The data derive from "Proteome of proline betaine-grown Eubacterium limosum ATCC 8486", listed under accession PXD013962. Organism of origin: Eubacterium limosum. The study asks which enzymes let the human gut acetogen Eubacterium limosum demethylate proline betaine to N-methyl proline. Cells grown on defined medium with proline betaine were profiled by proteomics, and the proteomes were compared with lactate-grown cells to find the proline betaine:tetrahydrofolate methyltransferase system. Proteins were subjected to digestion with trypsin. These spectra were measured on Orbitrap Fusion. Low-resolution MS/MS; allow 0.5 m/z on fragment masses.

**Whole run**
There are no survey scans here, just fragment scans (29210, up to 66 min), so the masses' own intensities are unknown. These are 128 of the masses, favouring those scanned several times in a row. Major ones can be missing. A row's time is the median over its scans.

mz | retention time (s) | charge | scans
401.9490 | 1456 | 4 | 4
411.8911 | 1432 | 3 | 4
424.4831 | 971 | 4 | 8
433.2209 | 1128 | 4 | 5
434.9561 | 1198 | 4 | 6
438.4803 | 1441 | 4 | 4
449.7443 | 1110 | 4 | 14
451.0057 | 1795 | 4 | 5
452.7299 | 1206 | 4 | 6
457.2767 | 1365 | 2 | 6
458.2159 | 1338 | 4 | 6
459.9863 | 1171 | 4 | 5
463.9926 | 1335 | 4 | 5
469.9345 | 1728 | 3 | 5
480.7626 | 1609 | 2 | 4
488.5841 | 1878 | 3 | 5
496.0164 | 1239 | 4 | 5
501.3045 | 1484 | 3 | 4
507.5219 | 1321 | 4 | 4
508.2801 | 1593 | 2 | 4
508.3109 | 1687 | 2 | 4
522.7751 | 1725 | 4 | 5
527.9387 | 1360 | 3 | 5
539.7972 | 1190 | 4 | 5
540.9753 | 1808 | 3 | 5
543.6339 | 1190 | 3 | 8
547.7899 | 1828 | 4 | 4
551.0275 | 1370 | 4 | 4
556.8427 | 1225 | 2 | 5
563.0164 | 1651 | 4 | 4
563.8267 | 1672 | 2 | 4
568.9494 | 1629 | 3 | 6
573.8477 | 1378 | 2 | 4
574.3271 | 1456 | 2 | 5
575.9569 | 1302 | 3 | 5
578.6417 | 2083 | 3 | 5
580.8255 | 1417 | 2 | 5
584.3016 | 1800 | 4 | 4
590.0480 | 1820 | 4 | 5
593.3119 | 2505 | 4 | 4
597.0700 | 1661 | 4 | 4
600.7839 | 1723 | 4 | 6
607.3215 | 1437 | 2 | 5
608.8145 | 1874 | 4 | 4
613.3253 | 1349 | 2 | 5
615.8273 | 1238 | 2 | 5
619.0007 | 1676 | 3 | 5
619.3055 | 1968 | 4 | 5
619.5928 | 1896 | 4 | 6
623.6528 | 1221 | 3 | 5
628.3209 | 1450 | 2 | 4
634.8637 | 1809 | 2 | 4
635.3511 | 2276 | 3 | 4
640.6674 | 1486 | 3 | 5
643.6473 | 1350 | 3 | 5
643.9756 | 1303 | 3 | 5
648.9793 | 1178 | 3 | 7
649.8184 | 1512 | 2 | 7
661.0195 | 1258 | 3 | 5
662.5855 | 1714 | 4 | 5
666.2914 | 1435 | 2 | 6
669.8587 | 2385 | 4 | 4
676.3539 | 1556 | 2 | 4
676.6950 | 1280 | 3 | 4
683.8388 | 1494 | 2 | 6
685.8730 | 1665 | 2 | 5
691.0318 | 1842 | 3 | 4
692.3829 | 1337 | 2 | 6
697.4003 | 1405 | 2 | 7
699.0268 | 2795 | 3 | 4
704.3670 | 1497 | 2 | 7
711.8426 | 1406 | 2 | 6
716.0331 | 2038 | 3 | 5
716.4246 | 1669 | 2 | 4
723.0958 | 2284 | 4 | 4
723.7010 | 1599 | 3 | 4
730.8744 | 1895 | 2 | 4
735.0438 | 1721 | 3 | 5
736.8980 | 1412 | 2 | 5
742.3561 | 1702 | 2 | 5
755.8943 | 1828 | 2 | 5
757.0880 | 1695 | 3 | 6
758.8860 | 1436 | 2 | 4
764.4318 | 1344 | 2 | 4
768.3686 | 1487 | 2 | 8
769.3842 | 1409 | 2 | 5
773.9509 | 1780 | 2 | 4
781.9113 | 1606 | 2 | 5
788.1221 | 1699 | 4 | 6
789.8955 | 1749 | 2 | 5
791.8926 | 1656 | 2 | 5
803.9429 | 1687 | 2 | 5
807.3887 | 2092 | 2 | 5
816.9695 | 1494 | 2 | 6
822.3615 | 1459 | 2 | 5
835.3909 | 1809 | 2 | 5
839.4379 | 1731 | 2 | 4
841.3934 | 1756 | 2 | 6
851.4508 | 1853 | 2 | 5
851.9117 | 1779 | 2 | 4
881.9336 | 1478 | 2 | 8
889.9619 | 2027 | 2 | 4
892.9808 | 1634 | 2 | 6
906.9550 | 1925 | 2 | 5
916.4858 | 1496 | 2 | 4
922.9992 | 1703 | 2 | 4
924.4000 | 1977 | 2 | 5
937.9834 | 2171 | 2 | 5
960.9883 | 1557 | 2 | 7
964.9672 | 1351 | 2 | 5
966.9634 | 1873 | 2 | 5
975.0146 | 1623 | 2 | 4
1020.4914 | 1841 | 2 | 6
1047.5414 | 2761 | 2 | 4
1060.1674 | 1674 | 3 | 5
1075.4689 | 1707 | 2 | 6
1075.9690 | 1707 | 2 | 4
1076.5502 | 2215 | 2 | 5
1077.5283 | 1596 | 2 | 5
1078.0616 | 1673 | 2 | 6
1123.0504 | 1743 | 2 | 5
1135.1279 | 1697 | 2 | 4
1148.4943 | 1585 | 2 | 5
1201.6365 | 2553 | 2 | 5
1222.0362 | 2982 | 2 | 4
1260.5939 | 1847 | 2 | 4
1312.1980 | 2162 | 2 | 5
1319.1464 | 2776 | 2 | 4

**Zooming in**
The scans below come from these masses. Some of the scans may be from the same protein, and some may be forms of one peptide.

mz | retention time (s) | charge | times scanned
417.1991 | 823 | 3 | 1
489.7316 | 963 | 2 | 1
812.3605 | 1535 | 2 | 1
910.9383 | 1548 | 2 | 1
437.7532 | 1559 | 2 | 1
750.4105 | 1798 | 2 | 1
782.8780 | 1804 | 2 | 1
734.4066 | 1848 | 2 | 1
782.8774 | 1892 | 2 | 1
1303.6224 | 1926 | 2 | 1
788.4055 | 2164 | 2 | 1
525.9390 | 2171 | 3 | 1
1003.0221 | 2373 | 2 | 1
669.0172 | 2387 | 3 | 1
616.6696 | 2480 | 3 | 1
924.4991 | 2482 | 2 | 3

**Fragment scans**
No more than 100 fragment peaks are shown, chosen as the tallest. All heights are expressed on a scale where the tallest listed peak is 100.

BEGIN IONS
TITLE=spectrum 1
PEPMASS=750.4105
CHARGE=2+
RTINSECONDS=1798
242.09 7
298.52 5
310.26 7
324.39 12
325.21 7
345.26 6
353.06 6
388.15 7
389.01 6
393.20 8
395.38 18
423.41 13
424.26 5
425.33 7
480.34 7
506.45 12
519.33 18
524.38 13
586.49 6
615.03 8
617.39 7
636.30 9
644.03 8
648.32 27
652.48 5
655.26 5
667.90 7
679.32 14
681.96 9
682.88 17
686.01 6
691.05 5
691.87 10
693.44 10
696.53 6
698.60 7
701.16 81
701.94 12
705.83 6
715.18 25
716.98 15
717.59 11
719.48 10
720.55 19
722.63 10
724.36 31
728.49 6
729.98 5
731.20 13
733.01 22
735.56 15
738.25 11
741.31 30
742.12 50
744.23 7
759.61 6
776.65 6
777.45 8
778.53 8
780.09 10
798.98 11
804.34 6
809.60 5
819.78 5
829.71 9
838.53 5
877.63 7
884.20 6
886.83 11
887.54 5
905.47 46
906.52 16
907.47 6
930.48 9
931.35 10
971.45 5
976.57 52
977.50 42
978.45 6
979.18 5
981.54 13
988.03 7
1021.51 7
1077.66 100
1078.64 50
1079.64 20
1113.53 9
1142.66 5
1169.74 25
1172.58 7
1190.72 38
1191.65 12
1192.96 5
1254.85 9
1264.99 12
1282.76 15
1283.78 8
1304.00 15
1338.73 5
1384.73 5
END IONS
Peptide matches:
1) VPLLTAEQEMGIAK 99%
Peak annotations: 388.15 -> y4, 519.33 -> y5, 648.32 -> y6, 776.65 -> y7, 905.47 -> y8, 976.57 -> y9, 1077.66 -> y10, 1190.72 -> y11, 1304.00 -> y12, 652.48 -> y12^2+, 701.16 -> y13^2+, 310.26 -> b3, 423.41 -> b4, 524.38 -> b5, 724.36 -> b7, 981.54 -> b9, 1169.74 -> b11, 1282.76 -> b12, 887.54 -> y8-H2O, 1172.58 -> y11-H2O, 506.45 -> b5-H2O, 395.38 -> a4, 696.53 -> a7, 741.31 -> parent-H2O^2+, 906.52 -> y8 13C, 1078.64 -> y10 13C, 1191.65 -> y11 13C, 1283.78 -> b12 13C

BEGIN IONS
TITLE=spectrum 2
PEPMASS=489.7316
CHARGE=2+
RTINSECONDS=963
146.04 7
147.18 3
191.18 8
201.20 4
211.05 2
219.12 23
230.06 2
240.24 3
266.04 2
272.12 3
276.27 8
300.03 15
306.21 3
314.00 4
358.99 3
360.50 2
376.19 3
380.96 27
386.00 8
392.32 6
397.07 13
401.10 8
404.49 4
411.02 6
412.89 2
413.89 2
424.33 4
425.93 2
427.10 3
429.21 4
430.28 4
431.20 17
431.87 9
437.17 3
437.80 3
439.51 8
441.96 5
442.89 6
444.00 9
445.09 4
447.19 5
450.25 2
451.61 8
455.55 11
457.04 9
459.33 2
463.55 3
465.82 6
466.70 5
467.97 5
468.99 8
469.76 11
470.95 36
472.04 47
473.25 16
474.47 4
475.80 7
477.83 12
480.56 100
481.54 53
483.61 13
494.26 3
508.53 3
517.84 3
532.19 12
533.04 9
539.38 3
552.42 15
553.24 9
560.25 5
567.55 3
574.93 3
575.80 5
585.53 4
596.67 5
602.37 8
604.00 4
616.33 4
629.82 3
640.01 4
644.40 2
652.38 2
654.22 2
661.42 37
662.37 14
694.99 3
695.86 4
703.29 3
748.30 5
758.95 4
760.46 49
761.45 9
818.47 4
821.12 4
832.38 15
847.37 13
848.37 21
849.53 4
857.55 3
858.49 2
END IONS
Peptide matches:
1) MSVEQQEK 99%
Peak annotations: 276.27 -> y2, 532.19 -> y4, 661.42 -> y5, 760.46 -> y6, 380.96 -> y6^2+, 847.37 -> y7, 219.12 -> b2, 447.19 -> b4, 703.29 -> b6, 832.38 -> b7, 300.03 -> b3-H2O, 429.21 -> b4-H2O, 191.18 -> a2, 480.56 -> parent-H2O^2+, 662.37 -> y5 13C, 761.45 -> y6 13C

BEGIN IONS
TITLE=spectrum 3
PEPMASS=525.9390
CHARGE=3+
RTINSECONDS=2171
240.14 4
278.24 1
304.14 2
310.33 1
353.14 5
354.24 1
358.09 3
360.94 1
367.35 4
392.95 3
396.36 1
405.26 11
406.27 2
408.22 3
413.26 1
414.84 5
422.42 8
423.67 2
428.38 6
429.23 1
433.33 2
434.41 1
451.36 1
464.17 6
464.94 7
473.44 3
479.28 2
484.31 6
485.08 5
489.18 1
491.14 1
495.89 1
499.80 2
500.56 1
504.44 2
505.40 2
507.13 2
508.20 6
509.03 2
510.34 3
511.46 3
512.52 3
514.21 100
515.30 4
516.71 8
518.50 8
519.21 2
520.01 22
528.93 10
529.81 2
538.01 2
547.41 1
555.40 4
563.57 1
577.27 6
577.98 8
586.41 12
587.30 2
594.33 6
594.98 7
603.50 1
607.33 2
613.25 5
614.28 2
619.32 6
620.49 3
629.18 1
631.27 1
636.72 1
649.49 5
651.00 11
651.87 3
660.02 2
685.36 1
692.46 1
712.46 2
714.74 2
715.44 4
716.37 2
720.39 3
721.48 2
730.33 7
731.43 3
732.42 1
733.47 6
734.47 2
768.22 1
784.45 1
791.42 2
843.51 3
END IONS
Peptide matches:
1) EQLMEVLNTLTER 99%
Peak annotations: 405.26 -> y3, 518.50 -> y4, 619.32 -> y5, 733.47 -> y6, 367.35 -> y6^2+, 473.44 -> y8^2+, 730.33 -> b6, 843.51 -> b7, 586.41 -> b10^2+, 528.93 -> y9-H2O^2+, 651.00 -> y11-H2O^2+, 484.31 -> b4-H2O, 520.01 -> parent-H2O^3+, 406.27 -> y3 13C, 620.49 -> y5 13C, 731.43 -> b6 13C, 734.47 -> y6 13C

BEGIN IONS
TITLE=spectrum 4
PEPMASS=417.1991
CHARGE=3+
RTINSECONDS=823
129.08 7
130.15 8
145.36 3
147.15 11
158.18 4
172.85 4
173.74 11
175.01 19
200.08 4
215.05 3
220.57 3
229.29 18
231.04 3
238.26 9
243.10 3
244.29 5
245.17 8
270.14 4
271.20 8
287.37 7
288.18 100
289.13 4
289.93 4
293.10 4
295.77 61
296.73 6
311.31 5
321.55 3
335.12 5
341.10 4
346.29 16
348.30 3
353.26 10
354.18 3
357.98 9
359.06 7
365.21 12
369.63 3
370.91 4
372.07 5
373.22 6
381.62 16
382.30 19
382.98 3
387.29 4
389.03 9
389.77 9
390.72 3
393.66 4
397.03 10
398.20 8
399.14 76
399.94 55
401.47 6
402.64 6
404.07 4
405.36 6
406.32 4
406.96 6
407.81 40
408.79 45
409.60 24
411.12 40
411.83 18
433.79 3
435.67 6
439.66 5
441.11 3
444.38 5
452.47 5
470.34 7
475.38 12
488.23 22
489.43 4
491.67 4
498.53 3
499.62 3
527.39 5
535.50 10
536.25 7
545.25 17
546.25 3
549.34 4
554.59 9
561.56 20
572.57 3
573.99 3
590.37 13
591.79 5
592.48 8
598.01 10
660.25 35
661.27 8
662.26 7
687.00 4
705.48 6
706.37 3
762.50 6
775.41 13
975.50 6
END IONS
Peptide matches:
1) RMEAGDDEAKK 99%
Peak annotations: 147.15 -> y1, 346.29 -> y3, 173.74 -> y3^2+, 475.38 -> y4, 238.26 -> y4^2+, 590.37 -> y5, 295.77 -> y5^2+, 705.48 -> y6, 353.26 -> y6^2+, 381.62 -> y7^2+, 365.21 -> y10^3+, 288.18 -> b2, 545.25 -> b5, 660.25 -> b6, 775.41 -> b7, 975.50 -> b9, 130.15 -> y1-NH3, 270.14 -> b2-H2O, 271.20 -> b2-NH3, 399.14 -> b3-H2O, 488.23 -> b4 or b9^2+, 411.12 -> parent-H2O^3+, 546.25 -> b5 13C, 661.27 -> b6 13C, 706.37 -> y6 13C

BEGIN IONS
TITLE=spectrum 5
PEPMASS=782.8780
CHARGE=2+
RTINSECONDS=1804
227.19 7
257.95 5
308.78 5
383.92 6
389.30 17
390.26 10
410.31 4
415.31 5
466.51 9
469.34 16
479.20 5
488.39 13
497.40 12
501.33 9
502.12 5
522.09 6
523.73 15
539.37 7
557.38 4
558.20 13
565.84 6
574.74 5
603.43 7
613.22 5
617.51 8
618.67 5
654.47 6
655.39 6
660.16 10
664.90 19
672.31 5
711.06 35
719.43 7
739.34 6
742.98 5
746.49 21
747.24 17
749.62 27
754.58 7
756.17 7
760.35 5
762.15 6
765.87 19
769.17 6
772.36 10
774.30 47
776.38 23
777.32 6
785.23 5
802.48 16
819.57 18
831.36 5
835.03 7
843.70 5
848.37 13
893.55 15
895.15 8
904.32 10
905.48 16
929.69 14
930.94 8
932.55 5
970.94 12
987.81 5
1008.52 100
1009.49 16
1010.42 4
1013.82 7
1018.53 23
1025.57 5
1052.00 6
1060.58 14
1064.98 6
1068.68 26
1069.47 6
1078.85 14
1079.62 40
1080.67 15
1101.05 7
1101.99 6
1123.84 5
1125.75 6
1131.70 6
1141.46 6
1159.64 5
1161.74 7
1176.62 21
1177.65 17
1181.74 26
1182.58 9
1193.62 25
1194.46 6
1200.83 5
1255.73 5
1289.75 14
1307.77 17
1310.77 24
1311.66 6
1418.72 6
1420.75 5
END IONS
Peptide matches:
1) GSLNNADFEEVLEK 99%
Peak annotations: 389.30 -> y3, 488.39 -> y4, 617.51 -> y5, 746.49 -> y6, 893.55 -> y7, 1008.52 -> y8, 1079.62 -> y9, 1193.62 -> y10, 1307.77 -> y11, 1420.75 -> y12, 711.06 -> y12^2+, 754.58 -> y13^2+, 557.38 -> b6, 672.31 -> b7, 819.57 -> b8, 1176.62 -> b11, 1289.75 -> b12, 1418.72 -> b13, 469.34 -> b5-NH3, 539.37 -> b6-H2O, 802.48 -> b8-NH3, 1060.58 -> b10-NH3, 1159.64 -> b11-NH3, 774.30 -> parent-H2O^2+, 1009.49 -> y8 13C, 1080.67 -> y9 13C, 1177.65 -> b11 13C, 1194.46 -> y10 13C

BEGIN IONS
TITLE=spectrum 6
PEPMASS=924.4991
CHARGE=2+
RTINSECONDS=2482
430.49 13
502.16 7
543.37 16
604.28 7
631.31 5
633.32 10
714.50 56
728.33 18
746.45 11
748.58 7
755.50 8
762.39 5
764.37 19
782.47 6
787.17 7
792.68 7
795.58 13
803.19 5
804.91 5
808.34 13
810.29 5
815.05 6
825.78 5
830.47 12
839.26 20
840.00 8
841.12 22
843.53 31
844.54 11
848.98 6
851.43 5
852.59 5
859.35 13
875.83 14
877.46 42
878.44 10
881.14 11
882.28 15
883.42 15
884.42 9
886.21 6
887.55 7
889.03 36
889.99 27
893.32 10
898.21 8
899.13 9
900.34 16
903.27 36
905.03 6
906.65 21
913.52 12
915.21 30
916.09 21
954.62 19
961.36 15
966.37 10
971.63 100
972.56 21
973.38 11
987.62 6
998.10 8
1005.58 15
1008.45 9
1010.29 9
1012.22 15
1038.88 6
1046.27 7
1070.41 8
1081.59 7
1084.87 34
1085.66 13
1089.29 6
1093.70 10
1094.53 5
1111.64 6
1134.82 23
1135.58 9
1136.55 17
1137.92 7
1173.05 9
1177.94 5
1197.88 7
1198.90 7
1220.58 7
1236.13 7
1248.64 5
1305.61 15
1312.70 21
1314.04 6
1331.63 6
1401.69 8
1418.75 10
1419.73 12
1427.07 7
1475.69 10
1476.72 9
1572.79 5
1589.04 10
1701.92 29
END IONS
Peptide matches:
1) GMSFLDLIQEGNLGLIK 99%
Peak annotations: 543.37 -> y5, 714.50 -> y7, 843.53 -> y8, 971.63 -> y9, 1084.87 -> y10, 1197.88 -> y11, 1312.70 -> y12, 1572.79 -> y14, 787.17 -> y14^2+, 830.47 -> y15^2+, 764.37 -> b7, 877.46 -> b8, 1005.58 -> b9, 1305.61 -> b12, 1418.75 -> b13, 1475.69 -> b14, 1701.92 -> b16, 633.32 -> b6-H2O, 746.45 -> b7-H2O, 987.62 -> b9-H2O, 1401.69 -> b13-NH3, 844.54 -> y8 13C, 878.44 -> b8 13C, 972.56 -> y9 13C, 1476.72 -> b14 13C

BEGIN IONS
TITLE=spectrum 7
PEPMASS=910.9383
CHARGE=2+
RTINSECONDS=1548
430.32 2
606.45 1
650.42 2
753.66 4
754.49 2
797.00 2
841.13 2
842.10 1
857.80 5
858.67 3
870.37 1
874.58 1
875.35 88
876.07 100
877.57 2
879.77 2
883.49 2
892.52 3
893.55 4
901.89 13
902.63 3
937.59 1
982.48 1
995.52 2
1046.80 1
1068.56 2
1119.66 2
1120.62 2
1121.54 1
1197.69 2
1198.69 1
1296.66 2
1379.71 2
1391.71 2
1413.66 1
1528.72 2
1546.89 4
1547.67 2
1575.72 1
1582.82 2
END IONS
Peptide matches:
1) HTNTAVSDLEYSIDQK 90%
Peak annotations: 753.66 -> y6, 1197.69 -> y10, 1546.89 -> b14, 901.89 -> parent-H2O^2+, 754.49 -> y6 13C, 1198.69 -> y10 13C

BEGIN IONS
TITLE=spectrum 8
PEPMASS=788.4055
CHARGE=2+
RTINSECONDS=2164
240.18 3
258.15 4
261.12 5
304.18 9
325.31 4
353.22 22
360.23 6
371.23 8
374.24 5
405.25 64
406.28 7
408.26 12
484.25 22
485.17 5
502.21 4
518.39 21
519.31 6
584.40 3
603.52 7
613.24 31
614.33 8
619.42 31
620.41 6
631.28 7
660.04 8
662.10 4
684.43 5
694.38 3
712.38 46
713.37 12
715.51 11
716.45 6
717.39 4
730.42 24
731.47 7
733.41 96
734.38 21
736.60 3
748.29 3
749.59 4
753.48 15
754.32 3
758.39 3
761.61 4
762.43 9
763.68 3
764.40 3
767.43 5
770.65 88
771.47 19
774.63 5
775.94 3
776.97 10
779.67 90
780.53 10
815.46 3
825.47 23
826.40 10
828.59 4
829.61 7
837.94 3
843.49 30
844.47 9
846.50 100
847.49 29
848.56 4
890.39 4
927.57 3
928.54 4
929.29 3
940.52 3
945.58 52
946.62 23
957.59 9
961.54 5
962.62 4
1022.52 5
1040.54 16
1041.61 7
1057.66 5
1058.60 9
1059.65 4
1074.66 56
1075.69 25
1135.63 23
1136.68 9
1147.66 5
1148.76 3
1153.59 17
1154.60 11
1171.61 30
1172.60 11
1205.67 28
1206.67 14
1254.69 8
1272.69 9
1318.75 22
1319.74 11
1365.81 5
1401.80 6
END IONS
The same neutral mass as scan 3, in a different charge state and at about the same time. Shared peaks include that scan's b6, b7, y3, y4, y5 and y6.
Peptide matches:
1) EQLMEVLNTLTER 99%
Peak annotations: 304.18 -> y2, 405.25 -> y3, 518.39 -> y4, 619.42 -> y5, 733.41 -> y6, 846.50 -> y7, 945.58 -> y8, 1074.66 -> y9, 1205.67 -> y10, 1318.75 -> y11, 660.04 -> y11^2+, 258.15 -> b2, 371.23 -> b3, 502.21 -> b4, 631.28 -> b5, 730.42 -> b6, 843.49 -> b7, 957.59 -> b8, 1058.60 -> b9, 1171.61 -> b10, 1272.69 -> b11, 1401.80 -> b12, 828.59 -> y7-H2O, 927.57 -> y8-H2O, 928.54 -> y8-NH3, 1057.66 -> y9-NH3, 240.18 -> b2-H2O, 353.22 -> b3-H2O, 484.25 -> b4-H2O, 613.24 -> b5-H2O, 712.38 -> b6-H2O, 825.47 -> b7-H2O, 940.52 -> b8-NH3, 1040.54 -> b9-H2O, 1153.59 -> b10-H2O, 1254.69 -> b11-H2O, 815.46 -> a7, 779.67 -> parent-H2O^2+, 406.28 -> y3 13C, 519.31 -> y4 13C, 620.41 -> y5 13C, 731.47 -> b6 13C, 734.38 -> y6 13C, 844.47 -> b7 13C, 847.49 -> y7 13C, 946.62 -> y8 13C, 1059.65 -> b9 13C, 1075.69 -> y9 13C, 1172.60 -> b10 13C, 1206.67 -> y10 13C, 1319.74 -> y11 13C

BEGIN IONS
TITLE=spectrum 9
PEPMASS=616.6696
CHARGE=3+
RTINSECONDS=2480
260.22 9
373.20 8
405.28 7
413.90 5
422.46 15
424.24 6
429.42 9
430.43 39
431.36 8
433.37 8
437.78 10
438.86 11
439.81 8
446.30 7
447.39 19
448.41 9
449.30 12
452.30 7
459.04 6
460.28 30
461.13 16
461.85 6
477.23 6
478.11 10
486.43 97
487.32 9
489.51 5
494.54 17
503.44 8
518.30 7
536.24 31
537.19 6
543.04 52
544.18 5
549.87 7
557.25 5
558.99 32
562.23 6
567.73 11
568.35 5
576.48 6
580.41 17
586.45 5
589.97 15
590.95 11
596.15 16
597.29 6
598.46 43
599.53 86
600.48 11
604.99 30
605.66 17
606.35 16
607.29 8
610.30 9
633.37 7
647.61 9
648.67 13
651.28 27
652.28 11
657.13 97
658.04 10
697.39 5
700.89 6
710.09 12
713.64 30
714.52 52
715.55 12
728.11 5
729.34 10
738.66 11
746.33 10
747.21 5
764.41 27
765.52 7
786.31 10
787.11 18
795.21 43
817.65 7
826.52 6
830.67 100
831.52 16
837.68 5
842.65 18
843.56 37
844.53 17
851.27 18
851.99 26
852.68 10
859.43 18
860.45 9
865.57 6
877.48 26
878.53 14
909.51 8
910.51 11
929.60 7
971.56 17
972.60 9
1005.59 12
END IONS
Same neutral mass as scan 6, at another charge and at about the same time. Shared peaks include that scan's b7, b8, b9, y7, y8, y9, y14^2+ and y15^2+.
Peptide matches:
1) GMSFLDLIQEGNLGLIK 99%
Peak annotations: 260.22 -> y2, 714.52 -> y7, 843.56 -> y8, 422.46 -> y8^2+, 971.56 -> y9, 486.43 -> y9^2+, 543.04 -> y10^2+, 599.53 -> y11^2+, 657.13 -> y12^2+, 713.64 -> y13^2+, 787.11 -> y14^2+, 830.67 -> y15^2+, 536.24 -> b5, 651.28 -> b6, 764.41 -> b7, 877.48 -> b8, 1005.59 -> b9, 503.44 -> b9^2+, 567.73 -> b10^2+, 710.09 -> b13^2+, 738.66 -> b14^2+, 795.21 -> b15^2+, 826.52 -> y8-NH3, 405.28 -> b4-H2O, 518.30 -> b5-H2O, 633.37 -> b6-H2O, 746.33 -> b7-H2O, 859.43 -> b8-H2O, 558.99 -> b10-H2O^2+, 700.89 -> b13-H2O^2+, 842.65 -> b16-H2O^2+, 430.43 -> y4 or b8-H2O^2+, 537.19 -> b5 13C, 652.28 -> b6 13C, 715.55 -> y7 13C, 747.21 -> b7-H2O 13C, 765.52 -> b7 13C, 844.53 -> y8 13C, 860.45 -> b8-H2O 13C, 878.53 -> b8 13C, 972.60 -> y9 13C

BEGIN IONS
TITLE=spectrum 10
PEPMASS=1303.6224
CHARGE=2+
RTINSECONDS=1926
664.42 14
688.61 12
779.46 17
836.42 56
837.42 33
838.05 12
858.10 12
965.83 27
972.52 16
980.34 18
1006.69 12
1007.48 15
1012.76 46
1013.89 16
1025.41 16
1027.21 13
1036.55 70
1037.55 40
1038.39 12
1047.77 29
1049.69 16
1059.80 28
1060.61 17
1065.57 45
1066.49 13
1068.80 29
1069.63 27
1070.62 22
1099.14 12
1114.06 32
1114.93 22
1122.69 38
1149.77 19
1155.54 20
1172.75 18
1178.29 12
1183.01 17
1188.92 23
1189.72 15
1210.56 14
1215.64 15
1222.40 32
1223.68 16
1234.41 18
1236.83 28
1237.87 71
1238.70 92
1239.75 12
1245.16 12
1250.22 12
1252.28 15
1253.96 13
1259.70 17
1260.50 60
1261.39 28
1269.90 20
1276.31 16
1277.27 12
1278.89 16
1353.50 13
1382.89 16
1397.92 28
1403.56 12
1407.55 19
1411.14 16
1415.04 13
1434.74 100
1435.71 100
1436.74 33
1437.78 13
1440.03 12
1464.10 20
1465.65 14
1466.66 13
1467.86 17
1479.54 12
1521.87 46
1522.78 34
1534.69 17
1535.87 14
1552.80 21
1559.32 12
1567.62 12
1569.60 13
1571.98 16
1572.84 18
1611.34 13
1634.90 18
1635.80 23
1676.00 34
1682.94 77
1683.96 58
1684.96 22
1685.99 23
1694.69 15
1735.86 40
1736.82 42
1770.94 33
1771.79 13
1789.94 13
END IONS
Peptide matches:
1) ELIDSPSETINEEIAEGDSTTDIK 90%
Peak annotations: 664.42 -> y6, 779.46 -> y7, 836.42 -> y8, 1036.55 -> y10, 1521.87 -> y14, 1634.90 -> y15, 1735.86 -> y16, 972.52 -> b9, 1770.94 -> b16, 1552.80 -> b14-H2O, 837.42 -> y8 13C, 1037.55 -> y10 13C, 1522.78 -> y14 13C, 1736.82 -> y16 13C, 1771.79 -> b16 13C

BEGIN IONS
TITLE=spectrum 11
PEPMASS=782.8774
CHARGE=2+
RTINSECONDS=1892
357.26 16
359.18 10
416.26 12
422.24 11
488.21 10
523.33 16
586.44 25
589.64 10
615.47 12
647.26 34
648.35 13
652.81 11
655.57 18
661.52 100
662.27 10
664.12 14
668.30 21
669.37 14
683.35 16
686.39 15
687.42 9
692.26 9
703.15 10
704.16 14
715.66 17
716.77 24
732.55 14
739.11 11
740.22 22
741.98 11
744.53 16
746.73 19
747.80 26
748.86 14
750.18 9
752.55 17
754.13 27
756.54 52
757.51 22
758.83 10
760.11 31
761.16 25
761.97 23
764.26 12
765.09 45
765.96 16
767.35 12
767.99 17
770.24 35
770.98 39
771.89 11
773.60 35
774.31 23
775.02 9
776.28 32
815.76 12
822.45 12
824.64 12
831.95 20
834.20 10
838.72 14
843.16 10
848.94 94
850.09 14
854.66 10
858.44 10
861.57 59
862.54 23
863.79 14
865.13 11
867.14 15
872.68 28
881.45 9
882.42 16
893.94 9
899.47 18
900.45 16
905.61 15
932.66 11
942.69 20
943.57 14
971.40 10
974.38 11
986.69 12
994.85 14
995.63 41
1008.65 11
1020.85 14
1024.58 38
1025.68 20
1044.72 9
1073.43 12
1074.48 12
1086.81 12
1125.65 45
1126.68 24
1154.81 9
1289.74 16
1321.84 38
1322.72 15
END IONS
Peptide matches:
1) ENPVTYTLDEVER 99%
Peak annotations: 647.26 -> y5, 861.57 -> y7, 1024.58 -> y8, 1125.65 -> y9, 1321.84 -> y11, 661.52 -> y11^2+, 422.24 -> b4-H2O, 523.33 -> b5-H2O, 686.39 -> b6-H2O, 773.60 -> parent-H2O^2+, 648.35 -> y5 13C, 862.54 -> y7 13C, 1025.68 -> y8 13C, 1126.68 -> y9 13C, 1322.72 -> y11 13C

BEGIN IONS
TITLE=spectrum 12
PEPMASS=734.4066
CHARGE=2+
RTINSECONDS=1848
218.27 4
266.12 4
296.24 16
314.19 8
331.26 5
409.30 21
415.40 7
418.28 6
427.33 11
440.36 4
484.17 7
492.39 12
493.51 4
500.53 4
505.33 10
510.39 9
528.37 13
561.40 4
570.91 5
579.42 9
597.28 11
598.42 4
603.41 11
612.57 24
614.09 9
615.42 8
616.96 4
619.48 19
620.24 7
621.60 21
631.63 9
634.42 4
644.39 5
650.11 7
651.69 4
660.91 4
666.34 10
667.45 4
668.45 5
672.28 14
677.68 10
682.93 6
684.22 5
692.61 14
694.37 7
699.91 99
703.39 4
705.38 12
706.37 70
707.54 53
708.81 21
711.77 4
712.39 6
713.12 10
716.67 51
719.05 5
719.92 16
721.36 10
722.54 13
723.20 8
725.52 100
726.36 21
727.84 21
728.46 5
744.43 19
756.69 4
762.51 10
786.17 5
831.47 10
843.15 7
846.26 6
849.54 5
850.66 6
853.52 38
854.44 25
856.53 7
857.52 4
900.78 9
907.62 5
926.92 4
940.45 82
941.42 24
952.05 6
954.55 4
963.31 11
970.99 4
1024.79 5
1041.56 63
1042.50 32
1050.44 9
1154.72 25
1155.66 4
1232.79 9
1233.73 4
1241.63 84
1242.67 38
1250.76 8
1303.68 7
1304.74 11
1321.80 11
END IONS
Peptide matches:
1) IISLTSFSNSSLAK 99%
Peak annotations: 218.27 -> y2, 331.26 -> y3, 418.28 -> y4, 505.33 -> y5, 619.48 -> y6, 706.37 -> y7, 853.52 -> y8, 940.45 -> y9, 1041.56 -> y10, 1154.72 -> y11, 1241.63 -> y12, 621.60 -> y12^2+, 314.19 -> b3, 427.33 -> b4, 528.37 -> b5, 615.42 -> b6, 762.51 -> b7, 849.54 -> b8, 1050.44 -> b10, 1250.76 -> b12, 1321.80 -> b13, 296.24 -> b3-H2O, 409.30 -> b4-H2O, 510.39 -> b5-H2O, 744.43 -> b7-H2O, 831.47 -> b8-H2O, 1303.68 -> b13-H2O, 1304.74 -> b13-NH3, 500.53 -> a5, 725.52 -> parent-H2O^2+, 854.44 -> y8 13C, 941.42 -> y9 13C, 1042.50 -> y10 13C, 1155.66 -> y11 13C, 1242.67 -> y12 13C

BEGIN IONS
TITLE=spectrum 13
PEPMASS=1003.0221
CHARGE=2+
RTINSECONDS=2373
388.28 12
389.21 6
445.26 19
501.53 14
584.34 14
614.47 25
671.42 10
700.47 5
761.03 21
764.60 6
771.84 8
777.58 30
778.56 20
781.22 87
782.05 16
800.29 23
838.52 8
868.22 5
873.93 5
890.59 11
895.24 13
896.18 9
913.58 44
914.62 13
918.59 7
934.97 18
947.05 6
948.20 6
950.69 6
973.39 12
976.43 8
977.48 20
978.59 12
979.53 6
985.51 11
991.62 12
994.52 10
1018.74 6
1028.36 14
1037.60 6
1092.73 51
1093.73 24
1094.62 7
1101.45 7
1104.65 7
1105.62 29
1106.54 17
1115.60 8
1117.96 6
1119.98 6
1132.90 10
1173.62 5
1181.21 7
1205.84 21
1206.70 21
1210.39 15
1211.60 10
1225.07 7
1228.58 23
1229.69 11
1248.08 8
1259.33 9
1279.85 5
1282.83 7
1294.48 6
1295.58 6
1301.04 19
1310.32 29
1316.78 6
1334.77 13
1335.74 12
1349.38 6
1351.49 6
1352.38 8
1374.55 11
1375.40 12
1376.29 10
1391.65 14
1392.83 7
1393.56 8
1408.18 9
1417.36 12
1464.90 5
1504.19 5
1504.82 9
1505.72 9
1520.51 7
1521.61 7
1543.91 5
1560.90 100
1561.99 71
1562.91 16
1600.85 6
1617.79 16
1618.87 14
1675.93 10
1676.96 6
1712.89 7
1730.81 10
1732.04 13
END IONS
Peptide matches:
1) TDLDPEEIDSIYLLLQK 99%
Peak annotations: 388.28 -> y3, 501.53 -> y4, 614.47 -> y5, 777.58 -> y6, 890.59 -> y7, 1092.73 -> y9, 1205.84 -> y10, 1334.77 -> y11, 1560.90 -> y13, 781.22 -> y13^2+, 1675.93 -> y14, 838.52 -> y14^2+, 895.24 -> y15^2+, 445.26 -> b4, 671.42 -> b6, 800.29 -> b7, 913.58 -> b8, 1028.36 -> b9, 1115.60 -> b10, 1228.58 -> b11, 1391.65 -> b12, 1504.82 -> b13, 1617.79 -> b14, 1730.81 -> b15, 1316.78 -> y11-H2O, 1543.91 -> y13-NH3, 1600.85 -> b14-NH3, 1712.89 -> b15-H2O, 778.56 -> y6 13C, 914.62 -> b8 13C, 1093.73 -> y9 13C, 1206.70 -> y10 13C, 1229.69 -> b11 13C, 1335.74 -> y11 13C, 1392.83 -> b12 13C, 1505.72 -> b13 13C, 1561.99 -> y13 13C, 1618.87 -> b14 13C, 1676.96 -> y14 13C

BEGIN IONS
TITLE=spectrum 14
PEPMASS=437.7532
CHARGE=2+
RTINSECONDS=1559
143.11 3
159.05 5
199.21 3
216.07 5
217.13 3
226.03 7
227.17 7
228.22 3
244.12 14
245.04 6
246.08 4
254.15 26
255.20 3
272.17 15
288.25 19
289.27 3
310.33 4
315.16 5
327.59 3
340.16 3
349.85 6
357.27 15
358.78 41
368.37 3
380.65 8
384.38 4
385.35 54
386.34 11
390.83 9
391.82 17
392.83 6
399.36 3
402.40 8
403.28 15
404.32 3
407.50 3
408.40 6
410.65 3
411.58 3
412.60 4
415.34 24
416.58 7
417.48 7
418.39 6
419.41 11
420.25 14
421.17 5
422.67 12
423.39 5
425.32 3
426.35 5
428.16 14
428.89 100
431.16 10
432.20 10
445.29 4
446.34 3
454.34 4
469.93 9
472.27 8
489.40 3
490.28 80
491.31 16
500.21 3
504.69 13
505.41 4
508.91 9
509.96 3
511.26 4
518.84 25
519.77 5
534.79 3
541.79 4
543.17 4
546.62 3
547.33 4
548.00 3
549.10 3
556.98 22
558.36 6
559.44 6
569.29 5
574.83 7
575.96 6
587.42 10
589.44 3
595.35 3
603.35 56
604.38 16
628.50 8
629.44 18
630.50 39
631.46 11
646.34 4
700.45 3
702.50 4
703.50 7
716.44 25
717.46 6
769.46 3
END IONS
Peptide matches:
1) ASLLSDIR 99%
Peak annotations: 288.25 -> y2, 403.28 -> y3, 490.28 -> y4, 603.35 -> y5, 716.44 -> y6, 358.78 -> y6^2+, 402.40 -> y7^2+, 159.05 -> b2, 272.17 -> b3, 385.35 -> b4, 472.27 -> b5, 587.42 -> b6, 700.45 -> b7, 254.15 -> b3-H2O, 454.34 -> b5-H2O, 569.29 -> b6-H2O, 244.12 -> a3, 357.27 -> a4, 428.89 -> parent-H2O^2+, 386.34 -> b4 13C, 404.32 -> y3 13C, 491.31 -> y4 13C, 604.38 -> y5 13C, 717.46 -> y6 13C

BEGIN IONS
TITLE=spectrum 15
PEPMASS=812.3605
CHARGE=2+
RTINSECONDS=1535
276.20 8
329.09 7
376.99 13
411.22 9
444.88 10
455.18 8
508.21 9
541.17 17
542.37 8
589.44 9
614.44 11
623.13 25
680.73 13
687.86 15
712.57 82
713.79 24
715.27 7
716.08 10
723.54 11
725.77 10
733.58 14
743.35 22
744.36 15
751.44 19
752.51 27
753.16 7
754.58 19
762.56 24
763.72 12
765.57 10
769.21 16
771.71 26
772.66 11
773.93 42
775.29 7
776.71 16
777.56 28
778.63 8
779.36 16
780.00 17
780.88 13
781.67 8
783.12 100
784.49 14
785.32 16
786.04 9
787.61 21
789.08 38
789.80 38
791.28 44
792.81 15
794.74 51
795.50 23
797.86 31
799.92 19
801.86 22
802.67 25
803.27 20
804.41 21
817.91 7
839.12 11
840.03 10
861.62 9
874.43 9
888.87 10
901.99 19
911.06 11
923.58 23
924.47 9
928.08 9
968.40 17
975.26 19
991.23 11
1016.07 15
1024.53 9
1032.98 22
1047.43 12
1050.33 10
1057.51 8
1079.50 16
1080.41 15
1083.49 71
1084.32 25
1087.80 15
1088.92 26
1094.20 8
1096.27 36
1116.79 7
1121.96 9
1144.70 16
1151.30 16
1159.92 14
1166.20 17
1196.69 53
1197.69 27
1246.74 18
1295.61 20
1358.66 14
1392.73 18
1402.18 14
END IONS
Peptide matches:
1) AEQVIDESDEEFGR 99%
Peak annotations: 508.21 -> y4, 752.51 -> y6, 968.40 -> y8, 1083.49 -> y9, 1196.69 -> y10, 1295.61 -> y11, 712.57 -> y12^2+, 329.09 -> b3, 785.32 -> b7, 1116.79 -> b10, 1392.73 -> b12, 1084.32 -> y9 13C, 1197.69 -> y10 13C

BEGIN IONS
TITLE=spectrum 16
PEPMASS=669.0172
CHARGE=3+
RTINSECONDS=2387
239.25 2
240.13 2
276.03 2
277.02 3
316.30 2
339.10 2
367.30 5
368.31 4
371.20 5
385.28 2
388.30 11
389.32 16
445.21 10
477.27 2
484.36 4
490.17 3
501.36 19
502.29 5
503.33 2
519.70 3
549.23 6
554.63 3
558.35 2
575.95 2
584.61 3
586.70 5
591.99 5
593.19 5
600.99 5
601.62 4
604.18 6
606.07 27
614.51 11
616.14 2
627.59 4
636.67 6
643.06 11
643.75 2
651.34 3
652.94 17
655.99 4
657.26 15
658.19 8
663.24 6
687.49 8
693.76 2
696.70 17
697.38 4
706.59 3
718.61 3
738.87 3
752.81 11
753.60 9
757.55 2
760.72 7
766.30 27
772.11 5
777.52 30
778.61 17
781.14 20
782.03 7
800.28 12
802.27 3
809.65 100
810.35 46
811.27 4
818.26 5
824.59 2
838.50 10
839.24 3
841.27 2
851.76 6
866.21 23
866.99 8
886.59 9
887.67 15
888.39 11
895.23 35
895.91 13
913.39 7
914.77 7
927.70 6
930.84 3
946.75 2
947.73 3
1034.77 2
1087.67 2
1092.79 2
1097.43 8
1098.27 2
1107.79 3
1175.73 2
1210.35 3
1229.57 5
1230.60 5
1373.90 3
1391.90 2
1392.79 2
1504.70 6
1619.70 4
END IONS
The same neutral mass as scan 13, in a different charge state and at about the same time. Shared peaks include that scan's y3, y4, y5, y6, y9, y13^2+, y14^2+ and y15^2+.
Peptide matches:
1) TDLDPEEIDSIYLLLQK 99%
Peak annotations: 388.30 -> y3, 501.36 -> y4, 614.51 -> y5, 777.52 -> y6, 389.32 -> y6^2+, 1092.79 -> y9, 781.14 -> y13^2+, 838.50 -> y14^2+, 895.23 -> y15^2+, 445.21 -> b4, 800.28 -> b7, 913.39 -> b8, 696.70 -> b12^2+, 1504.70 -> b13, 752.81 -> b13^2+, 809.65 -> b14^2+, 866.21 -> b15^2+, 484.36 -> y4-NH3, 606.07 -> b11-H2O^2+, 687.49 -> b12-H2O^2+, 502.29 -> y4 13C, 778.61 -> y6 13C

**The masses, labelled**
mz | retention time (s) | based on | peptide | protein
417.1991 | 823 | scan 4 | RMEAGDDEAKK | sigA
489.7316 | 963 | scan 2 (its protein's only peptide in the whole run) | MSVEQQEK | ABC transporter permease (A0ABT5UNH6) (rests on one peptide)
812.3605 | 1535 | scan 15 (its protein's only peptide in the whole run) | AEQVIDESDEEFGR | porA (rests on one peptide)
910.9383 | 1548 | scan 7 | HTNTAVSDLEYSIDQK | MurR/RpiR family transcriptional regulator (A0AAC9QS02)
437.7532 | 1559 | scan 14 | ASLLSDIR | MurR/RpiR family transcriptional regulator (A0AAC9QS02)
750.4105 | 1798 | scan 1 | VPLLTAEQEMGIAK | sigA
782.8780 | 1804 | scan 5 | GSLNNADFEEVLEK | sigA
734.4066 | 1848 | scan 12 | IISLTSFSNSSLAK | MurR/RpiR family transcriptional regulator (A0AAC9QS02)
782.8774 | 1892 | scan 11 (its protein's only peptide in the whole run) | ENPVTYTLDEVER | CopG family transcriptional regulator (A0AAC9QV74) (rests on one peptide)
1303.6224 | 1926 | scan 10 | ELIDSPSETINEEIAEGDSTTDIK | MurR/RpiR family transcriptional regulator (A0AAC9QS02)
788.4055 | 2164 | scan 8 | EQLMEVLNTLTER | sigA
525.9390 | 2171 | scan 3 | EQLMEVLNTLTER | sigA
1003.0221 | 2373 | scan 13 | TDLDPEEIDSIYLLLQK | sigA
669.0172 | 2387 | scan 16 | TDLDPEEIDSIYLLLQK | sigA
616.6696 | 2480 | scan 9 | GMSFLDLIQEGNLGLIK | sigA
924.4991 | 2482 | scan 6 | GMSFLDLIQEGNLGLIK | sigA

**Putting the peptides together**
- Scans 1, 3, 4, 5, 6, 8, 9, 13 and 16: 6 peptides of RNA polymerase sigma factor SigA (sigA, A0A6N3GWE8). These scans cover residues 43-73, 136-160, 181-197 and 325-337 of its 395 residues.
- Scans 7, 10, 12 and 14: 4 peptides of MurR/RpiR family transcriptional regulator (B2M23_03395, A0AAC9QS02). These scans cover residues 2-9, 74-97, 103-118 and 207-220 of its 281 residues.